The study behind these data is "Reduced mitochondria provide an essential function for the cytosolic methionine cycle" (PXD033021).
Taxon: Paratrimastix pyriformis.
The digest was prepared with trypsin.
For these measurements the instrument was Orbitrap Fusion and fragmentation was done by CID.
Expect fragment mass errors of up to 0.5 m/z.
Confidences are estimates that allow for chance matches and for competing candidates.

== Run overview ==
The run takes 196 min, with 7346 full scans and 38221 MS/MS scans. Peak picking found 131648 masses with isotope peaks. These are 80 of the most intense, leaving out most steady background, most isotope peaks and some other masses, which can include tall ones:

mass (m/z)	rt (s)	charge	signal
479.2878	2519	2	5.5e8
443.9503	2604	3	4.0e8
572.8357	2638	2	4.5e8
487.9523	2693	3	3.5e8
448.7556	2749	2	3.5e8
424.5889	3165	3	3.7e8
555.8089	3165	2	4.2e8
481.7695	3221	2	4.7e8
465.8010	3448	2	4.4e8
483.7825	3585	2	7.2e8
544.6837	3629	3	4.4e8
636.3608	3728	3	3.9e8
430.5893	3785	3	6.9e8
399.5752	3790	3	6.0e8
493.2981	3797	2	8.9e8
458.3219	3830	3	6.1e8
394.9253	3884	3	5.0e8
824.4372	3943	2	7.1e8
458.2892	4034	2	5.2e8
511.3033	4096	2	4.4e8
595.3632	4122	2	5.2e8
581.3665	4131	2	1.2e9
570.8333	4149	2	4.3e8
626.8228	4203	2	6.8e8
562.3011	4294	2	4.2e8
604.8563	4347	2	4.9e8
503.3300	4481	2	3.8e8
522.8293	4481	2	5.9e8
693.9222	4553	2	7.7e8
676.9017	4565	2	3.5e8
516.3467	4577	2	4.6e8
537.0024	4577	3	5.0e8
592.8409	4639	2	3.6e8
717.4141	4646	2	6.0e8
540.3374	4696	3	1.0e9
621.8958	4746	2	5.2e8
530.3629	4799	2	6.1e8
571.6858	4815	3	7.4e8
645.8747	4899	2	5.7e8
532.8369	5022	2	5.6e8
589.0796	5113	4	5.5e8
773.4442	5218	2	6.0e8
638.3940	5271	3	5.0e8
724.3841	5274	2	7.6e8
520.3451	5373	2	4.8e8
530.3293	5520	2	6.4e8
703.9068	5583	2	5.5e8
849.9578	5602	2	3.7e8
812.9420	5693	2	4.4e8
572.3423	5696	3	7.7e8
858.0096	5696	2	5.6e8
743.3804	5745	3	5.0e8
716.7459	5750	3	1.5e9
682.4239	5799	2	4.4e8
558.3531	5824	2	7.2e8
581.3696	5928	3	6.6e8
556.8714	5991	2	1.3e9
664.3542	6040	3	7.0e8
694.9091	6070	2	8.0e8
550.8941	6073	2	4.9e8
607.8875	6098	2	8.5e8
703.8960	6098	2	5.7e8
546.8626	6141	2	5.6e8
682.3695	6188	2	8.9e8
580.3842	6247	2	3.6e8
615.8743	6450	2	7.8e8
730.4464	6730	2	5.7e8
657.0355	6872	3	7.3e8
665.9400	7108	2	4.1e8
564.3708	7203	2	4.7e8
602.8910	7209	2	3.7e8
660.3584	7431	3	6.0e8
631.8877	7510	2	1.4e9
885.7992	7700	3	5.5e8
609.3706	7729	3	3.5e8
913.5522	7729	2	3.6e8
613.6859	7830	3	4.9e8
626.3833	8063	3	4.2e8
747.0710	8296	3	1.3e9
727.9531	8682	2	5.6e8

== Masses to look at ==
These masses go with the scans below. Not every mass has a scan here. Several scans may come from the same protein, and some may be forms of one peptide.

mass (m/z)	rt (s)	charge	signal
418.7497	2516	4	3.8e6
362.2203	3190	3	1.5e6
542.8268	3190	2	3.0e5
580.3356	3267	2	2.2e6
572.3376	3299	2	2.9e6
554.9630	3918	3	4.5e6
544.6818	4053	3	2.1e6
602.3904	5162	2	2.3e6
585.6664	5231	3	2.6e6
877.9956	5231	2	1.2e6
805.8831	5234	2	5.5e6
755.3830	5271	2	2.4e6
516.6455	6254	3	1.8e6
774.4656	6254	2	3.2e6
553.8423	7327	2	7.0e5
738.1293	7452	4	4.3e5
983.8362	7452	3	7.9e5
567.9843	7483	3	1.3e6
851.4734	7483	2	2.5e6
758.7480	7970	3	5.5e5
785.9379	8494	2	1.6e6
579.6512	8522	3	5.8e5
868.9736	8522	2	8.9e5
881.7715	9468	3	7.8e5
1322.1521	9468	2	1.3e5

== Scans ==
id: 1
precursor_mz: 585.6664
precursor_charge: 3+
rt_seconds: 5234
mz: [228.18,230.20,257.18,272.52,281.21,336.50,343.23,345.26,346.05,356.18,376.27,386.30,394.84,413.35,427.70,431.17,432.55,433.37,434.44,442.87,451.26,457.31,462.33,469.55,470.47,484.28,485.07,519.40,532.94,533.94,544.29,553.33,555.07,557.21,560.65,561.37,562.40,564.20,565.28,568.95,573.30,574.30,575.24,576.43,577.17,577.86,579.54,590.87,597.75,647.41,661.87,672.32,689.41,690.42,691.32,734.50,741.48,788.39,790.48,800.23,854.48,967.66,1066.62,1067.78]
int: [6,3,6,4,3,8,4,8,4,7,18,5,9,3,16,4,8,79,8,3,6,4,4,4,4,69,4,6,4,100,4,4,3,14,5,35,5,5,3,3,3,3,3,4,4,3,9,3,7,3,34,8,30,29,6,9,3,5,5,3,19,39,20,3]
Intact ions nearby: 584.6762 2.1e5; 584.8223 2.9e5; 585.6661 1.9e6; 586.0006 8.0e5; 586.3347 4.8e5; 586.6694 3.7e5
Plausible peptides:
- (tmt)-SNPYYIVQQGK(tmt) (99%)
Labelled peaks: 376.27 -> y1; 433.37 -> y2; 561.37 -> y3; 281.21 -> y3(2+); 689.41 -> y4; 345.26 -> y4(2+); 394.84 -> y5(2+); 532.94 -> y7(2+); 854.48 -> b5; 427.70 -> b5(2+); 967.66 -> b6; 484.28 -> b6(2+); 1066.62 -> b7; 533.94 -> b7(2+); 661.87 -> b9(2+); 672.32 -> y4-17; 413.35 -> b2-18; 434.44 -> y2+i; 562.40 -> y3+i; 1067.78 -> b7+i

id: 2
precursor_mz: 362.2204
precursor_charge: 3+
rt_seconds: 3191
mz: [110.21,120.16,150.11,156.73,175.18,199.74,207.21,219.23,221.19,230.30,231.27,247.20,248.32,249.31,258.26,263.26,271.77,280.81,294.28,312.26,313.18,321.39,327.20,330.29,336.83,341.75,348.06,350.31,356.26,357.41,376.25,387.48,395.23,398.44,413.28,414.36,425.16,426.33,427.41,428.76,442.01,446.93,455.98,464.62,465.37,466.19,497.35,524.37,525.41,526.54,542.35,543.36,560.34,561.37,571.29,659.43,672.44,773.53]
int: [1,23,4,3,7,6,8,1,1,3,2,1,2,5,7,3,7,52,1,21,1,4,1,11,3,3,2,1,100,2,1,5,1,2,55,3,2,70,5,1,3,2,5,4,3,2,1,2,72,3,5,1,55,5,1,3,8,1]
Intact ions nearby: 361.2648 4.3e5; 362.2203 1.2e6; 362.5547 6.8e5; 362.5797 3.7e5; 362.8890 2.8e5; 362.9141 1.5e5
Plausible peptides:
- (tmt)-PVVFTHR (90%)
- (tmt)-AIM(ox)VLHR (5%)
Labelled peaks (first sequence): 175.18 -> y1; 312.26 -> y2; 156.73 -> y2(2+); 413.28 -> y3; 207.21 -> y3(2+); 560.34 -> y4; 280.81 -> y4(2+); 659.43 -> y5; 330.29 -> y5(2+); 426.33 -> b2; 525.41 -> b3; 672.44 -> b4; 336.83 -> b4(2+); 773.53 -> b5; 387.48 -> b5(2+); 455.98 -> b6(2+); 542.35 -> y4-18; 356.26 -> p-18(3+); 120.16 -> imm. F; 414.36 -> y3+i; 427.41 -> b2+i; 526.54 -> b3+i; 543.36 -> y4-18+i; 561.37 -> y4+i

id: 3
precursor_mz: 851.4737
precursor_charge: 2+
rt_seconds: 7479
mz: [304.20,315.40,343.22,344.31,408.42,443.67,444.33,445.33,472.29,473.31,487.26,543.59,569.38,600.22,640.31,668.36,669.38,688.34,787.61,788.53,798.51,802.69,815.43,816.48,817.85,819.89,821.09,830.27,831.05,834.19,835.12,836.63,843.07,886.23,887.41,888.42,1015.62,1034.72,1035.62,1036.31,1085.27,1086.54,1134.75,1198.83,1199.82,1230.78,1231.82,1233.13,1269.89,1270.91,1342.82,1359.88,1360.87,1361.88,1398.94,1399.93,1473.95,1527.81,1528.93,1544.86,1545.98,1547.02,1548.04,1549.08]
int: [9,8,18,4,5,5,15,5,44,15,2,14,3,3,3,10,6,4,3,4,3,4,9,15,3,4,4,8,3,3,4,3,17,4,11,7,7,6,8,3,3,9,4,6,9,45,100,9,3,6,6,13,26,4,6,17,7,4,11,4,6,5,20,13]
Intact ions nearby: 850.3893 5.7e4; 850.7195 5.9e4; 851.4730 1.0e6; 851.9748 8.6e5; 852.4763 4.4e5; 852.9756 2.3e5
Plausible peptides:
- (tmt)-LEPVFAQALAEER (99%)
Labelled peaks: 304.20 -> y2; 688.34 -> y6; 816.48 -> y7; 887.41 -> y8; 1230.78 -> y11; 1359.88 -> y12; 343.22 -> b1; 472.29 -> b2; 569.38 -> b3; 668.36 -> b4; 815.43 -> b5; 1198.83 -> b9; 1527.81 -> b12; 487.26 -> y4-17; 600.22 -> y5-17; 315.40 -> a1; 444.33 -> a2; 787.61 -> a5; 473.31 -> b2+i; 669.38 -> b4+i; 888.42 -> y8+i

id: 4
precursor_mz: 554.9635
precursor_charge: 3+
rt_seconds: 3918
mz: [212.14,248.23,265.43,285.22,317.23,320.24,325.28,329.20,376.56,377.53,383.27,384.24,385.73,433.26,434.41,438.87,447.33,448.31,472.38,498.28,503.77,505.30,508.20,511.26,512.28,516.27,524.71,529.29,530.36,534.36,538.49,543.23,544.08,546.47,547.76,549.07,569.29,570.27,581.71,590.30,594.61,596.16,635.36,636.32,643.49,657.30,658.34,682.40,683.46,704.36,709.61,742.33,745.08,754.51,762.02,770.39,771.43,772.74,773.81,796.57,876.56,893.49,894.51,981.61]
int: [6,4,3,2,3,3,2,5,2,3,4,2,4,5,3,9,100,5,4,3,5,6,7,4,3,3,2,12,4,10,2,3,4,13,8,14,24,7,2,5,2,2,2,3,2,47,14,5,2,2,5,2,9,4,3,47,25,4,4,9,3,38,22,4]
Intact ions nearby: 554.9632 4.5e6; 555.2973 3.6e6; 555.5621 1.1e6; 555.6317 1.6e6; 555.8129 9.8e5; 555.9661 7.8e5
Plausible peptides:
- (tmt)-SPDQLPNIGEHAR (99%)
Labelled peaks: 383.27 -> y3; 569.29 -> y5; 682.40 -> y6; 796.57 -> y7; 893.49 -> y8; 447.33 -> y8(2+); 503.77 -> y9(2+); 317.23 -> b1; 529.29 -> b3; 657.30 -> b4; 770.39 -> b5; 981.61 -> b7; 547.76 -> b8(2+); 745.08 -> b12(2+); 511.26 -> b3-18; 549.07 -> p-18(3+); 530.36 -> b3+i; 570.27 -> y5+i; 658.34 -> b4+i; 683.46 -> y6+i; 771.43 -> b5+i; 894.51 -> y8+i

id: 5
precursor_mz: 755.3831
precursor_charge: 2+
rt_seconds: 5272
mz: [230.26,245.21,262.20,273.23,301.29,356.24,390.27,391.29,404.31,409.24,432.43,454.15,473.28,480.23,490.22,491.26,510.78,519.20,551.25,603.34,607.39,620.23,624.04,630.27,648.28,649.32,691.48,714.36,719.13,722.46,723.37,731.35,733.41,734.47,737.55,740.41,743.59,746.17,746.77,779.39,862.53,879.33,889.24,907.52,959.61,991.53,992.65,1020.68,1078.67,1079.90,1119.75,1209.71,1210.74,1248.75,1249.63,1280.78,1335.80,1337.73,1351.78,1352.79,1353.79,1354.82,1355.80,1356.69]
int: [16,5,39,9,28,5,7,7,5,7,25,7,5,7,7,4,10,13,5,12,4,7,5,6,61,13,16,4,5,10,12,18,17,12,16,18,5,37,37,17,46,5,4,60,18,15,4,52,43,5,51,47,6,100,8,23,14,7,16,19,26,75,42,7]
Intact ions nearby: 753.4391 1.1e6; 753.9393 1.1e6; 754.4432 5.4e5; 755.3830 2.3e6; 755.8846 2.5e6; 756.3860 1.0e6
Plausible peptides:
- (tmt)-AMSEMQLVESR (99%)
Labelled peaks: 262.20 -> y2; 490.22 -> y4; 603.34 -> y5; 731.35 -> y6; 862.53 -> y7; 991.53 -> y8; 1078.67 -> y9; 1209.71 -> y10; 301.29 -> b1; 432.43 -> b2; 519.20 -> b3; 648.28 -> b4; 779.39 -> b5; 907.52 -> b6; 1020.68 -> b7; 1119.75 -> b8; 1248.75 -> b9; 1335.80 -> b10; 245.21 -> y2-17; 473.28 -> y4-17; 714.36 -> y6-17; 630.27 -> b4-18; 273.23 -> a1; 404.31 -> a2; 746.17 -> p-18(2+); 649.32 -> b4+i; 1210.74 -> y10+i; 1249.63 -> b9+i

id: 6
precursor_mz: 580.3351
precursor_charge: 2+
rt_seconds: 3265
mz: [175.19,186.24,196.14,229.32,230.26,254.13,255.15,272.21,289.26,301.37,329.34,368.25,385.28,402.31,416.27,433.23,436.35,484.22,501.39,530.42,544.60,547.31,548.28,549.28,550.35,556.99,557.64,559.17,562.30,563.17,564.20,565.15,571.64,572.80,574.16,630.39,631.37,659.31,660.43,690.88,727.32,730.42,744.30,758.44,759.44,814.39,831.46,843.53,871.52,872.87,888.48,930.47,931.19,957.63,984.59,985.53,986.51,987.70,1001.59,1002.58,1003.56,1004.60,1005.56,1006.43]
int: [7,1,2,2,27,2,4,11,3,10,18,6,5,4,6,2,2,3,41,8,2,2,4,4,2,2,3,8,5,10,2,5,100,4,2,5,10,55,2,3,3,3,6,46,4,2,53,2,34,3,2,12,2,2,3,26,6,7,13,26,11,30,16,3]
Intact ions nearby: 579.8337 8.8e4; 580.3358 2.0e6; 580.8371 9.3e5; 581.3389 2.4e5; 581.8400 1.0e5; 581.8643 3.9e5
Plausible peptides:
- (tmt)-VSNEVINR (99%)
Labelled peaks: 175.19 -> y1; 289.26 -> y2; 402.31 -> y3; 501.39 -> y4; 630.39 -> y5; 744.30 -> y6; 831.46 -> y7; 329.34 -> b1; 416.27 -> b2; 530.42 -> b3; 659.31 -> b4; 758.44 -> b5; 871.52 -> b6; 985.53 -> b7; 272.21 -> y2-17; 385.28 -> y3-17; 484.22 -> y4-17; 727.32 -> y6-17; 301.37 -> a1; 631.37 -> a4; 730.42 -> a5; 957.63 -> a7; 571.64 -> p-18(2+); 660.43 -> b4+i; 759.44 -> b5+i; 986.51 -> b7+i

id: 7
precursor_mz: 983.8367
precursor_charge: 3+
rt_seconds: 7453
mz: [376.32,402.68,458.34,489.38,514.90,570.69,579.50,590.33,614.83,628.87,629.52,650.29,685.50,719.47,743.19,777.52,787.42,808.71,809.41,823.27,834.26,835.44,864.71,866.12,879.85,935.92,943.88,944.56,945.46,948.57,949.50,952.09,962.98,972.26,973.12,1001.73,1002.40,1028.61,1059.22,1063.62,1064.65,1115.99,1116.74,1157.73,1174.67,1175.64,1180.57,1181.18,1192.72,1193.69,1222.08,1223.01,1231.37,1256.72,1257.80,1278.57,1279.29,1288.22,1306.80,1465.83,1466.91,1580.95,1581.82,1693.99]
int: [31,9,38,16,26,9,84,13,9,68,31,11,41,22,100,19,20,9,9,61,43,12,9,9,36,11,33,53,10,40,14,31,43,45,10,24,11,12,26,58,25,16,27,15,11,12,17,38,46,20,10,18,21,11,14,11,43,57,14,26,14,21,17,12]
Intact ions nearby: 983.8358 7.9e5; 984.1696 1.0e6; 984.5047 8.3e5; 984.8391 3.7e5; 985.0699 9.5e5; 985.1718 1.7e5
Plausible peptides:
- (tmt)-YIGSHQLEVLDC(cam)LEDNDETLK(tmt) (99%)
Labelled peaks: 376.32 -> y1; 489.38 -> y2; 590.33 -> y3; 719.47 -> y4; 948.57 -> y6; 1063.62 -> y7; 1192.72 -> y8; 1465.83 -> y10; 1693.99 -> y12; 1279.29 -> y20(2+); 650.29 -> b4; 787.42 -> b5; 458.34 -> b6(2+); 1028.61 -> b7; 514.90 -> b7(2+); 1157.73 -> b8; 579.50 -> b8(2+); 1256.72 -> b9; 628.87 -> b9(2+); 685.50 -> b10(2+); 743.19 -> b11(2+); 823.27 -> b12(2+); 879.85 -> b13(2+); 943.88 -> b14(2+); 1001.73 -> b15(2+); 1115.99 -> b17(2+); 1180.57 -> b18(2+); 1231.37 -> b19(2+); 1174.67 -> y8-18; 1175.64 -> y8-17; 1222.08 -> b19-18(2+); 949.50 -> y6+i; 1064.65 -> y7+i; 1193.69 -> y8+i; 1466.91 -> y10+i

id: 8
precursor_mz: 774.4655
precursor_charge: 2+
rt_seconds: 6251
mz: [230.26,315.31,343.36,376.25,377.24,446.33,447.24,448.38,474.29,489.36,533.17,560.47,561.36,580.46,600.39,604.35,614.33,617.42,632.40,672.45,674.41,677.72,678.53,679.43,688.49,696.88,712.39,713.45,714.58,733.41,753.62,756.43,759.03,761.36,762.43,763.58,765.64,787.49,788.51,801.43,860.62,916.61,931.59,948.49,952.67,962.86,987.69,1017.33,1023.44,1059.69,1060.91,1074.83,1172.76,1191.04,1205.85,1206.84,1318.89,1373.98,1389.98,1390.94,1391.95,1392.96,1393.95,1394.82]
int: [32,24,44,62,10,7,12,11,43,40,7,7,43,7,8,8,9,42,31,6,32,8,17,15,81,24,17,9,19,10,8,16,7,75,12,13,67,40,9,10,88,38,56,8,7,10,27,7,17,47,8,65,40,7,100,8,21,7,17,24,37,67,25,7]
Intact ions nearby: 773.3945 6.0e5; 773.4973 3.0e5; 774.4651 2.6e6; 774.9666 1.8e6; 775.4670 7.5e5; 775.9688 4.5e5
Plausible peptides:
- (tmt)-IMSAEVAQLK(tmt) (99%)
Labelled peaks: 376.25 -> y1; 489.36 -> y2; 617.42 -> y3; 688.49 -> y4; 787.49 -> y5; 916.61 -> y6; 987.69 -> y7; 1074.83 -> y8; 1205.85 -> y9; 343.36 -> b1; 474.29 -> b2; 561.36 -> b3; 632.40 -> b4; 761.36 -> b5; 860.62 -> b6; 931.59 -> b7; 1059.69 -> b8; 1172.76 -> b9; 600.39 -> y3-17; 614.33 -> b4-18; 315.31 -> a1; 446.33 -> a2; 533.17 -> a3; 604.35 -> a4; 733.41 -> a5; 765.64 -> p-18(2+); 377.24 -> y1+i; 762.43 -> b5+i; 788.51 -> y5+i; 1206.84 -> y9+i

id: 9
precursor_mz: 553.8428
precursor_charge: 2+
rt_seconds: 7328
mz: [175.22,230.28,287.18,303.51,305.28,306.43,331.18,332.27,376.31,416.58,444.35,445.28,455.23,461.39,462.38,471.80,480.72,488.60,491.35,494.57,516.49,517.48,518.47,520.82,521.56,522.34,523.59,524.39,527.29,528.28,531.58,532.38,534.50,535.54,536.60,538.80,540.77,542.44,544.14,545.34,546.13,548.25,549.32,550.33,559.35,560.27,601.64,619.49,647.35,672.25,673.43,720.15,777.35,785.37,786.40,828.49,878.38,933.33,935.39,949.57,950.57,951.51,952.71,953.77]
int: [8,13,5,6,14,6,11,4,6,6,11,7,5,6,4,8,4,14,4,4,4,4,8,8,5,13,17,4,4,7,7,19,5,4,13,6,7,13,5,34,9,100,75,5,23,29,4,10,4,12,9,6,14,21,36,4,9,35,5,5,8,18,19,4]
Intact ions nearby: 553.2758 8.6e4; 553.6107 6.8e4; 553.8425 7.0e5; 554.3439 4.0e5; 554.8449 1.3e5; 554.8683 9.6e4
Plausible peptides:
- (tmt)-TLDLLFR (95%)
Labelled peaks: 175.22 -> y1; 548.25 -> y4; 331.18 -> b1; 444.35 -> b2; 559.35 -> b3; 672.25 -> b4; 785.37 -> b5

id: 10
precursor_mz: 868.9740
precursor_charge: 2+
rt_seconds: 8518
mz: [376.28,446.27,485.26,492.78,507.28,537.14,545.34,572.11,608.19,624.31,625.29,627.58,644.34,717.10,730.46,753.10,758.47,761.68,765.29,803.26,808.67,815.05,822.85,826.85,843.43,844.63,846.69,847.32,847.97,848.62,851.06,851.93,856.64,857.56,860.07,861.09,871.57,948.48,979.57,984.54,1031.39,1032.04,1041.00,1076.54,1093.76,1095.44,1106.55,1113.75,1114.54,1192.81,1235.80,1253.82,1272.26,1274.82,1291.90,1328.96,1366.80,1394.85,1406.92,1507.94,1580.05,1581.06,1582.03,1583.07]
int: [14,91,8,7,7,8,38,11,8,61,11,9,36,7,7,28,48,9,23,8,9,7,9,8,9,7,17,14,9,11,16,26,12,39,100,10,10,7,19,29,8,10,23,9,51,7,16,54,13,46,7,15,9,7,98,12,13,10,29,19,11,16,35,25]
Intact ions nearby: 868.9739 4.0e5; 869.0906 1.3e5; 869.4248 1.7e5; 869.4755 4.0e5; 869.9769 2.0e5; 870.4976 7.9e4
Plausible peptides:
- (tmt)-TDVVNLLESAGFSR (99%)
Labelled peaks: 537.14 -> y5; 624.31 -> y6; 979.57 -> y9; 1093.76 -> y10; 1192.81 -> y11; 1291.90 -> y12; 1406.92 -> y13; 446.27 -> b2; 545.34 -> b3; 644.34 -> b4; 758.47 -> b5; 871.57 -> b6; 984.54 -> b7; 1113.75 -> b8; 1328.96 -> b11; 1076.54 -> y10-17; 1274.82 -> y12-17; 1253.82 -> b10-18; 730.46 -> a5; 843.43 -> a6; 860.07 -> p-18(2+); 625.29 -> y6+i

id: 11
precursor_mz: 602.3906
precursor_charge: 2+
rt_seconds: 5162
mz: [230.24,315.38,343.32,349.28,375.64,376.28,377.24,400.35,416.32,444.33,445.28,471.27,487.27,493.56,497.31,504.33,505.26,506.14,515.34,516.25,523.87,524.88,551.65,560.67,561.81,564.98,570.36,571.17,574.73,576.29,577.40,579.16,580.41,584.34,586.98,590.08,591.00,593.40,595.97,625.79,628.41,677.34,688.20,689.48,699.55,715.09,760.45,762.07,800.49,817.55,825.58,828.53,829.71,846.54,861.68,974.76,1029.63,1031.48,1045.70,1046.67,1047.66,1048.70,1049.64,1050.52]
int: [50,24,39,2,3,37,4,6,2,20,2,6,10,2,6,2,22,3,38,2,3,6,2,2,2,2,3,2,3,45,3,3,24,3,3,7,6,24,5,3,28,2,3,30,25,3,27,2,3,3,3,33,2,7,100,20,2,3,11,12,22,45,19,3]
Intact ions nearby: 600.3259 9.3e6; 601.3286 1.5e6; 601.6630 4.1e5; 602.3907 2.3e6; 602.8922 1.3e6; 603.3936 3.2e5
Plausible peptides:
- (tmt)-ITALAEK(tmt) (99%)
Labelled peaks: 376.28 -> y1; 505.26 -> y2; 576.29 -> y3; 689.48 -> y4; 760.45 -> y5; 861.68 -> y6; 343.32 -> b1; 444.33 -> b2; 515.34 -> b3; 628.41 -> b4; 699.55 -> b5; 828.53 -> b6; 497.31 -> b3-18; 315.38 -> a1; 416.32 -> a2; 800.49 -> a6; 487.27 -> a3 or y2-18; 593.40 -> p-18(2+); 377.24 -> y1+i; 445.28 -> b2+i; 506.14 -> y2+i; 516.25 -> b3+i; 577.40 -> y3+i; 829.71 -> b6+i

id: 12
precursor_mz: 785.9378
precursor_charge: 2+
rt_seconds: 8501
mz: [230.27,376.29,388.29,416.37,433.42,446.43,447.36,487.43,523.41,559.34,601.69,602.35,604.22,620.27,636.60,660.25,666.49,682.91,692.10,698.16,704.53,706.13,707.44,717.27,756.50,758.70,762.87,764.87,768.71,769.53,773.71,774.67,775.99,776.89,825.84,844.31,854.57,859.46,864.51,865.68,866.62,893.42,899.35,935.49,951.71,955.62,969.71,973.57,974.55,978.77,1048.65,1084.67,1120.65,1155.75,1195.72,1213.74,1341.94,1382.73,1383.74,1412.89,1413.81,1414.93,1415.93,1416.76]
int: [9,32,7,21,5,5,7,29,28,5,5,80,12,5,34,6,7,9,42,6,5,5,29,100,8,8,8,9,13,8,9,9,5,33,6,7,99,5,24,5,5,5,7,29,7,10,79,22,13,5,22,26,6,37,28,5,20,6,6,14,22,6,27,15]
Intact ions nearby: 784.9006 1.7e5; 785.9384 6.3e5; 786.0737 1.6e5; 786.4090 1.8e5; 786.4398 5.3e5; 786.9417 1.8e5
Plausible peptides:
- (tmt)-WADDFALFK(tmt) (99%)
Labelled peaks: 376.29 -> y1; 523.41 -> y2; 636.60 -> y3; 707.44 -> y4; 854.57 -> y5; 969.71 -> y6; 1084.67 -> y7; 1155.75 -> y8; 416.37 -> b1; 487.43 -> b2; 602.35 -> b3; 717.27 -> b4; 864.51 -> b5; 935.49 -> b6; 1048.65 -> b7; 1195.72 -> b8; 951.71 -> y6-18; 388.29 -> a1; 776.89 -> p-18(2+); 865.68 -> b5+i

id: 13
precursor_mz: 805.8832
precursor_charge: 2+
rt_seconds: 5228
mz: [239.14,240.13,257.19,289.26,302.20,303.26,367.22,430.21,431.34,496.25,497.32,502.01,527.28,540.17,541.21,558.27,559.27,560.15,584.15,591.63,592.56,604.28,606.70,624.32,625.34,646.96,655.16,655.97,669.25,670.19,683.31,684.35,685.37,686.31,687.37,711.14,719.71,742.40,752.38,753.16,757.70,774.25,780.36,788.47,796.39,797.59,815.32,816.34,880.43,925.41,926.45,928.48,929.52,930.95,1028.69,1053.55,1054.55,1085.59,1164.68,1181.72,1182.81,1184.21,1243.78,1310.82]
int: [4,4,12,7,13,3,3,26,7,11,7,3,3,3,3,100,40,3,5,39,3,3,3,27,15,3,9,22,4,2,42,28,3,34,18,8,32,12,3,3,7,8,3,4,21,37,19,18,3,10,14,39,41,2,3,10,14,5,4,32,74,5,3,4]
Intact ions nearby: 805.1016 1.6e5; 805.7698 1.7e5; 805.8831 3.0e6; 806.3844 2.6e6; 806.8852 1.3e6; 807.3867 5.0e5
Plausible peptides:
- (ac)-MQQPGVIEQPGDNR (99%)
Labelled peaks: 289.26 -> y2; 558.27 -> y5; 686.31 -> y6; 815.32 -> y7; 928.48 -> y8; 1181.72 -> y11; 591.63 -> y11(2+); 719.71 -> y13(2+); 302.20 -> b2; 430.21 -> b3; 527.28 -> b4; 584.15 -> b5; 683.31 -> b6; 796.39 -> b7; 925.41 -> b8; 1053.55 -> b9; 540.17 -> y5-18; 669.25 -> y6-17; 431.34 -> b3+i; 559.27 -> y5+i; 687.37 -> y6+i

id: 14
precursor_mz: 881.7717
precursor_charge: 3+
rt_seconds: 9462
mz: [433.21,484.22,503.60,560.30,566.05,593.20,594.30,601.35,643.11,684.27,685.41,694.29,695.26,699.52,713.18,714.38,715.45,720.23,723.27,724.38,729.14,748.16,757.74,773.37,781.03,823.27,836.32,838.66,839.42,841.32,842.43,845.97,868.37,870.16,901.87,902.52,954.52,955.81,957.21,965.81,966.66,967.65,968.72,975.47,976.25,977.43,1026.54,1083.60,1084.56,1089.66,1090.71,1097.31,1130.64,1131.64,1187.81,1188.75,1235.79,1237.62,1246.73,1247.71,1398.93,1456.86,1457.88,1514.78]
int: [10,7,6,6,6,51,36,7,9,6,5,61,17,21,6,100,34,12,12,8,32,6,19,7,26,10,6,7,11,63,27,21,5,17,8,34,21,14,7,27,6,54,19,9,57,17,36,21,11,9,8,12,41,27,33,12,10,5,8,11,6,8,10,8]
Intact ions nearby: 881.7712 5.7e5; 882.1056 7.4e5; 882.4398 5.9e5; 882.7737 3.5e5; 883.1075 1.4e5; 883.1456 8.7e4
Plausible peptides:
- (tmt)-EQNIPGVYGPLYELFTC(cam)EER (99%)
Labelled peaks: 433.21 -> y3; 593.20 -> y4; 694.29 -> y5; 841.32 -> y6; 954.52 -> y7; 1083.60 -> y8; 1246.73 -> y9; 1456.86 -> y11; 729.14 -> y11(2+); 757.74 -> y12(2+); 965.81 -> y16(2+); 601.35 -> b3; 714.38 -> b4; 868.37 -> b6; 967.65 -> b7; 1130.64 -> b8; 1187.81 -> b9; 643.11 -> b10(2+); 699.52 -> b11(2+); 781.03 -> b12(2+); 901.87 -> b14(2+); 975.47 -> b15(2+); 823.27 -> y6-18; 1097.31 -> b17-18(2+); 695.26 -> y5+i; 715.45 -> b4+i; 842.43 -> y6+i; 968.72 -> b7+i; 1084.56 -> y8+i; 1131.64 -> b8+i; 1188.75 -> b9+i

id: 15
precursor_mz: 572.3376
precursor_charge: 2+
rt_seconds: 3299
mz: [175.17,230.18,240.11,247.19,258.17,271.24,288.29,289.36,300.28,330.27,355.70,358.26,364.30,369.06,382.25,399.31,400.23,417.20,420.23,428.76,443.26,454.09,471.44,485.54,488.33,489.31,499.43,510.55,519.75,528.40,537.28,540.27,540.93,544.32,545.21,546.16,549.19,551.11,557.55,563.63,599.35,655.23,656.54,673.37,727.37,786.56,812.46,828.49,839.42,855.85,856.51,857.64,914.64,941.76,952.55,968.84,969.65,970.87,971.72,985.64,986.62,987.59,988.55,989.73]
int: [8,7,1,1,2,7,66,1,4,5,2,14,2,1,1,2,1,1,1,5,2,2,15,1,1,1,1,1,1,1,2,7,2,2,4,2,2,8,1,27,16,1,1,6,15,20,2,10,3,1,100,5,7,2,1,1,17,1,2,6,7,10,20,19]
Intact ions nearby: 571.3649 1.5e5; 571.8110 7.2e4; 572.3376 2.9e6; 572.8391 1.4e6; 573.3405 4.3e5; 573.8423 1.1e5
Plausible peptides:
- (tmt)-QLQQELR (95%)
Labelled peaks: 175.17 -> y1; 288.29 -> y2; 545.21 -> y4; 673.37 -> y5; 786.56 -> y6; 358.26 -> b1; 471.44 -> b2; 599.35 -> b3; 727.37 -> b4; 856.51 -> b5; 969.65 -> b6; 271.24 -> y2-17; 839.42 -> b5-17; 330.27 -> a1; 443.26 -> a2; 828.49 -> a5; 563.63 -> p-18(2+); 546.16 -> y4+i; 857.64 -> b5+i

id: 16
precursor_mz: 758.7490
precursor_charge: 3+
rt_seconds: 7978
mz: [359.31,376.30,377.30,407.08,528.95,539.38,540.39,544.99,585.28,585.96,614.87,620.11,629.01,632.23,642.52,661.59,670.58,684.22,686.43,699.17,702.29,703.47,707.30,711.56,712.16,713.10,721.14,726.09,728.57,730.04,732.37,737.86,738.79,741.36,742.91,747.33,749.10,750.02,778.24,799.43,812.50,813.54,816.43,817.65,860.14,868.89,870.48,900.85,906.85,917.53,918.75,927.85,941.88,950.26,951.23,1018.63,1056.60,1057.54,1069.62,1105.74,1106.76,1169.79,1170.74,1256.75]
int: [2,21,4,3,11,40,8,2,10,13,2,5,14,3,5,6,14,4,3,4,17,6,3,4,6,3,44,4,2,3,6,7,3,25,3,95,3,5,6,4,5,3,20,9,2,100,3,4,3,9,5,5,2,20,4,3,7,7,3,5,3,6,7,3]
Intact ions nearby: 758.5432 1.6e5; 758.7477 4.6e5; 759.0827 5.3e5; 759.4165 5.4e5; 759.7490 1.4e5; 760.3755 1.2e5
Plausible peptides:
- (tmt)-EVLAGLDELSTTNYYK(tmt) (99%)
Labelled peaks: 376.30 -> y1; 539.38 -> y2; 702.29 -> y3; 816.43 -> y4; 917.53 -> y5; 1018.63 -> y6; 1105.74 -> y7; 642.52 -> b4; 812.50 -> b6; 1056.60 -> b8; 528.95 -> b8(2+); 1169.79 -> b9; 585.28 -> b9(2+); 1256.75 -> b10; 629.01 -> b10(2+); 730.04 -> b12(2+); 868.89 -> b14(2+); 950.26 -> b15(2+); 799.43 -> y4-17; 670.58 -> b11-18(2+); 721.14 -> b12-18(2+); 377.30 -> y1+i; 540.39 -> y2+i; 703.47 -> y3+i; 813.54 -> b6+i; 1106.76 -> y7+i

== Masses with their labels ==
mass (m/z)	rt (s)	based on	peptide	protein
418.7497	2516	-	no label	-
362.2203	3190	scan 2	(tmt)-PVVFTHR	-
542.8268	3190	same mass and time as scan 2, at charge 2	(tmt)-PVVFTHR	-
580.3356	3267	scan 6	(tmt)-VSNEVINR	Dynein heavy chain 2 (A0ABQ8UCZ1)
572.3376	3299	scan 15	(tmt)-QLQQELR	Structural maintenance of chromosomes protein (A0ABQ8UV10)
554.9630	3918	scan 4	(tmt)-SPDQLPNIGEHAR	AP-4 complex subunit epsilon (A0ABQ8ULY5)
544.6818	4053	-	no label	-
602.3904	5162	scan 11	(tmt)-ITALAEK(tmt)	AP-4 complex subunit epsilon (A0ABQ8ULY5)
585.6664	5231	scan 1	(tmt)-SNPYYIVQQGK(tmt)	Structural maintenance of chromosomes protein (A0ABQ8UV10)
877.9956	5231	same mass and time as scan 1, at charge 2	(tmt)-SNPYYIVQQGK(tmt)	Structural maintenance of chromosomes protein (A0ABQ8UV10)
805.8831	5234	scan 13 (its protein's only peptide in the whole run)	(ac)-MQQPGVIEQPGDNR	Uncharacterized protein (A0ABQ8UGQ5) (rests on one peptide)
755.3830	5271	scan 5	(tmt)-AMSEMQLVESR	Structural maintenance of chromosomes protein (A0ABQ8UV10)
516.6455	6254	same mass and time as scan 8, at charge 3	(tmt)-IMSAEVAQLK(tmt)	AP-4 complex subunit epsilon (A0ABQ8ULY5)
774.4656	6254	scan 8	(tmt)-IMSAEVAQLK(tmt)	AP-4 complex subunit epsilon (A0ABQ8ULY5)
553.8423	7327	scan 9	(tmt)-TLDLLFR	AP-4 complex subunit epsilon (A0ABQ8ULY5)
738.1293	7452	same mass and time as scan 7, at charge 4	(tmt)-YIGSHQLEVLDC(cam)LEDNDETLK(tmt)	AP-4 complex subunit epsilon (A0ABQ8ULY5)
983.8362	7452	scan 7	(tmt)-YIGSHQLEVLDC(cam)LEDNDETLK(tmt)	AP-4 complex subunit epsilon (A0ABQ8ULY5)
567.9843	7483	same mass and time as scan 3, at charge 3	(tmt)-LEPVFAQALAEER	Structural maintenance of chromosomes protein (A0ABQ8UV10)
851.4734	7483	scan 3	(tmt)-LEPVFAQALAEER	Structural maintenance of chromosomes protein (A0ABQ8UV10)
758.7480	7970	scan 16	(tmt)-EVLAGLDELSTTNYYK(tmt)	Dynein heavy chain 2 (A0ABQ8UCZ1)
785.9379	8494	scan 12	(tmt)-WADDFALFK(tmt)	Dynein heavy chain 2 (A0ABQ8UCZ1)
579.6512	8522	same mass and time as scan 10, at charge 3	(tmt)-TDVVNLLESAGFSR	Structural maintenance of chromosomes protein (A0ABQ8UV10)
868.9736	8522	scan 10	(tmt)-TDVVNLLESAGFSR	Structural maintenance of chromosomes protein (A0ABQ8UV10)
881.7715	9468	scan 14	(tmt)-EQNIPGVYGPLYELFTC(cam)EER	Structural maintenance of chromosomes protein (A0ABQ8UV10)
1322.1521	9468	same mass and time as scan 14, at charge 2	(tmt)-EQNIPGVYGPLYELFTC(cam)EER	Structural maintenance of chromosomes protein (A0ABQ8UV10)

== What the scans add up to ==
- Scans 1, 3, 5, 10, 14 and 15: 6 peptides of Structural maintenance of chromosomes protein (PAPYR_1950, A0ABQ8UV10). These scans cover residues 137-161, 380-392, 551-570, 739-749 and 997-1003 of its 1380 residues.
- Scans 4, 7, 8, 9 and 11: 5 peptides of AP-4 complex subunit epsilon (PAPYR_6593, A0ABQ8ULY5). These scans cover residues 146-155, 290-302, 461-481, 484-490 and 530-536 of its 733 residues.
- Scans 6, 12 and 16: 3 peptides of Dynein heavy chain 2 (PAPYR_7518, A0ABQ8UCZ1). These scans cover residues 249-256, 389-397 and 1176-1191 of its 3823 residues.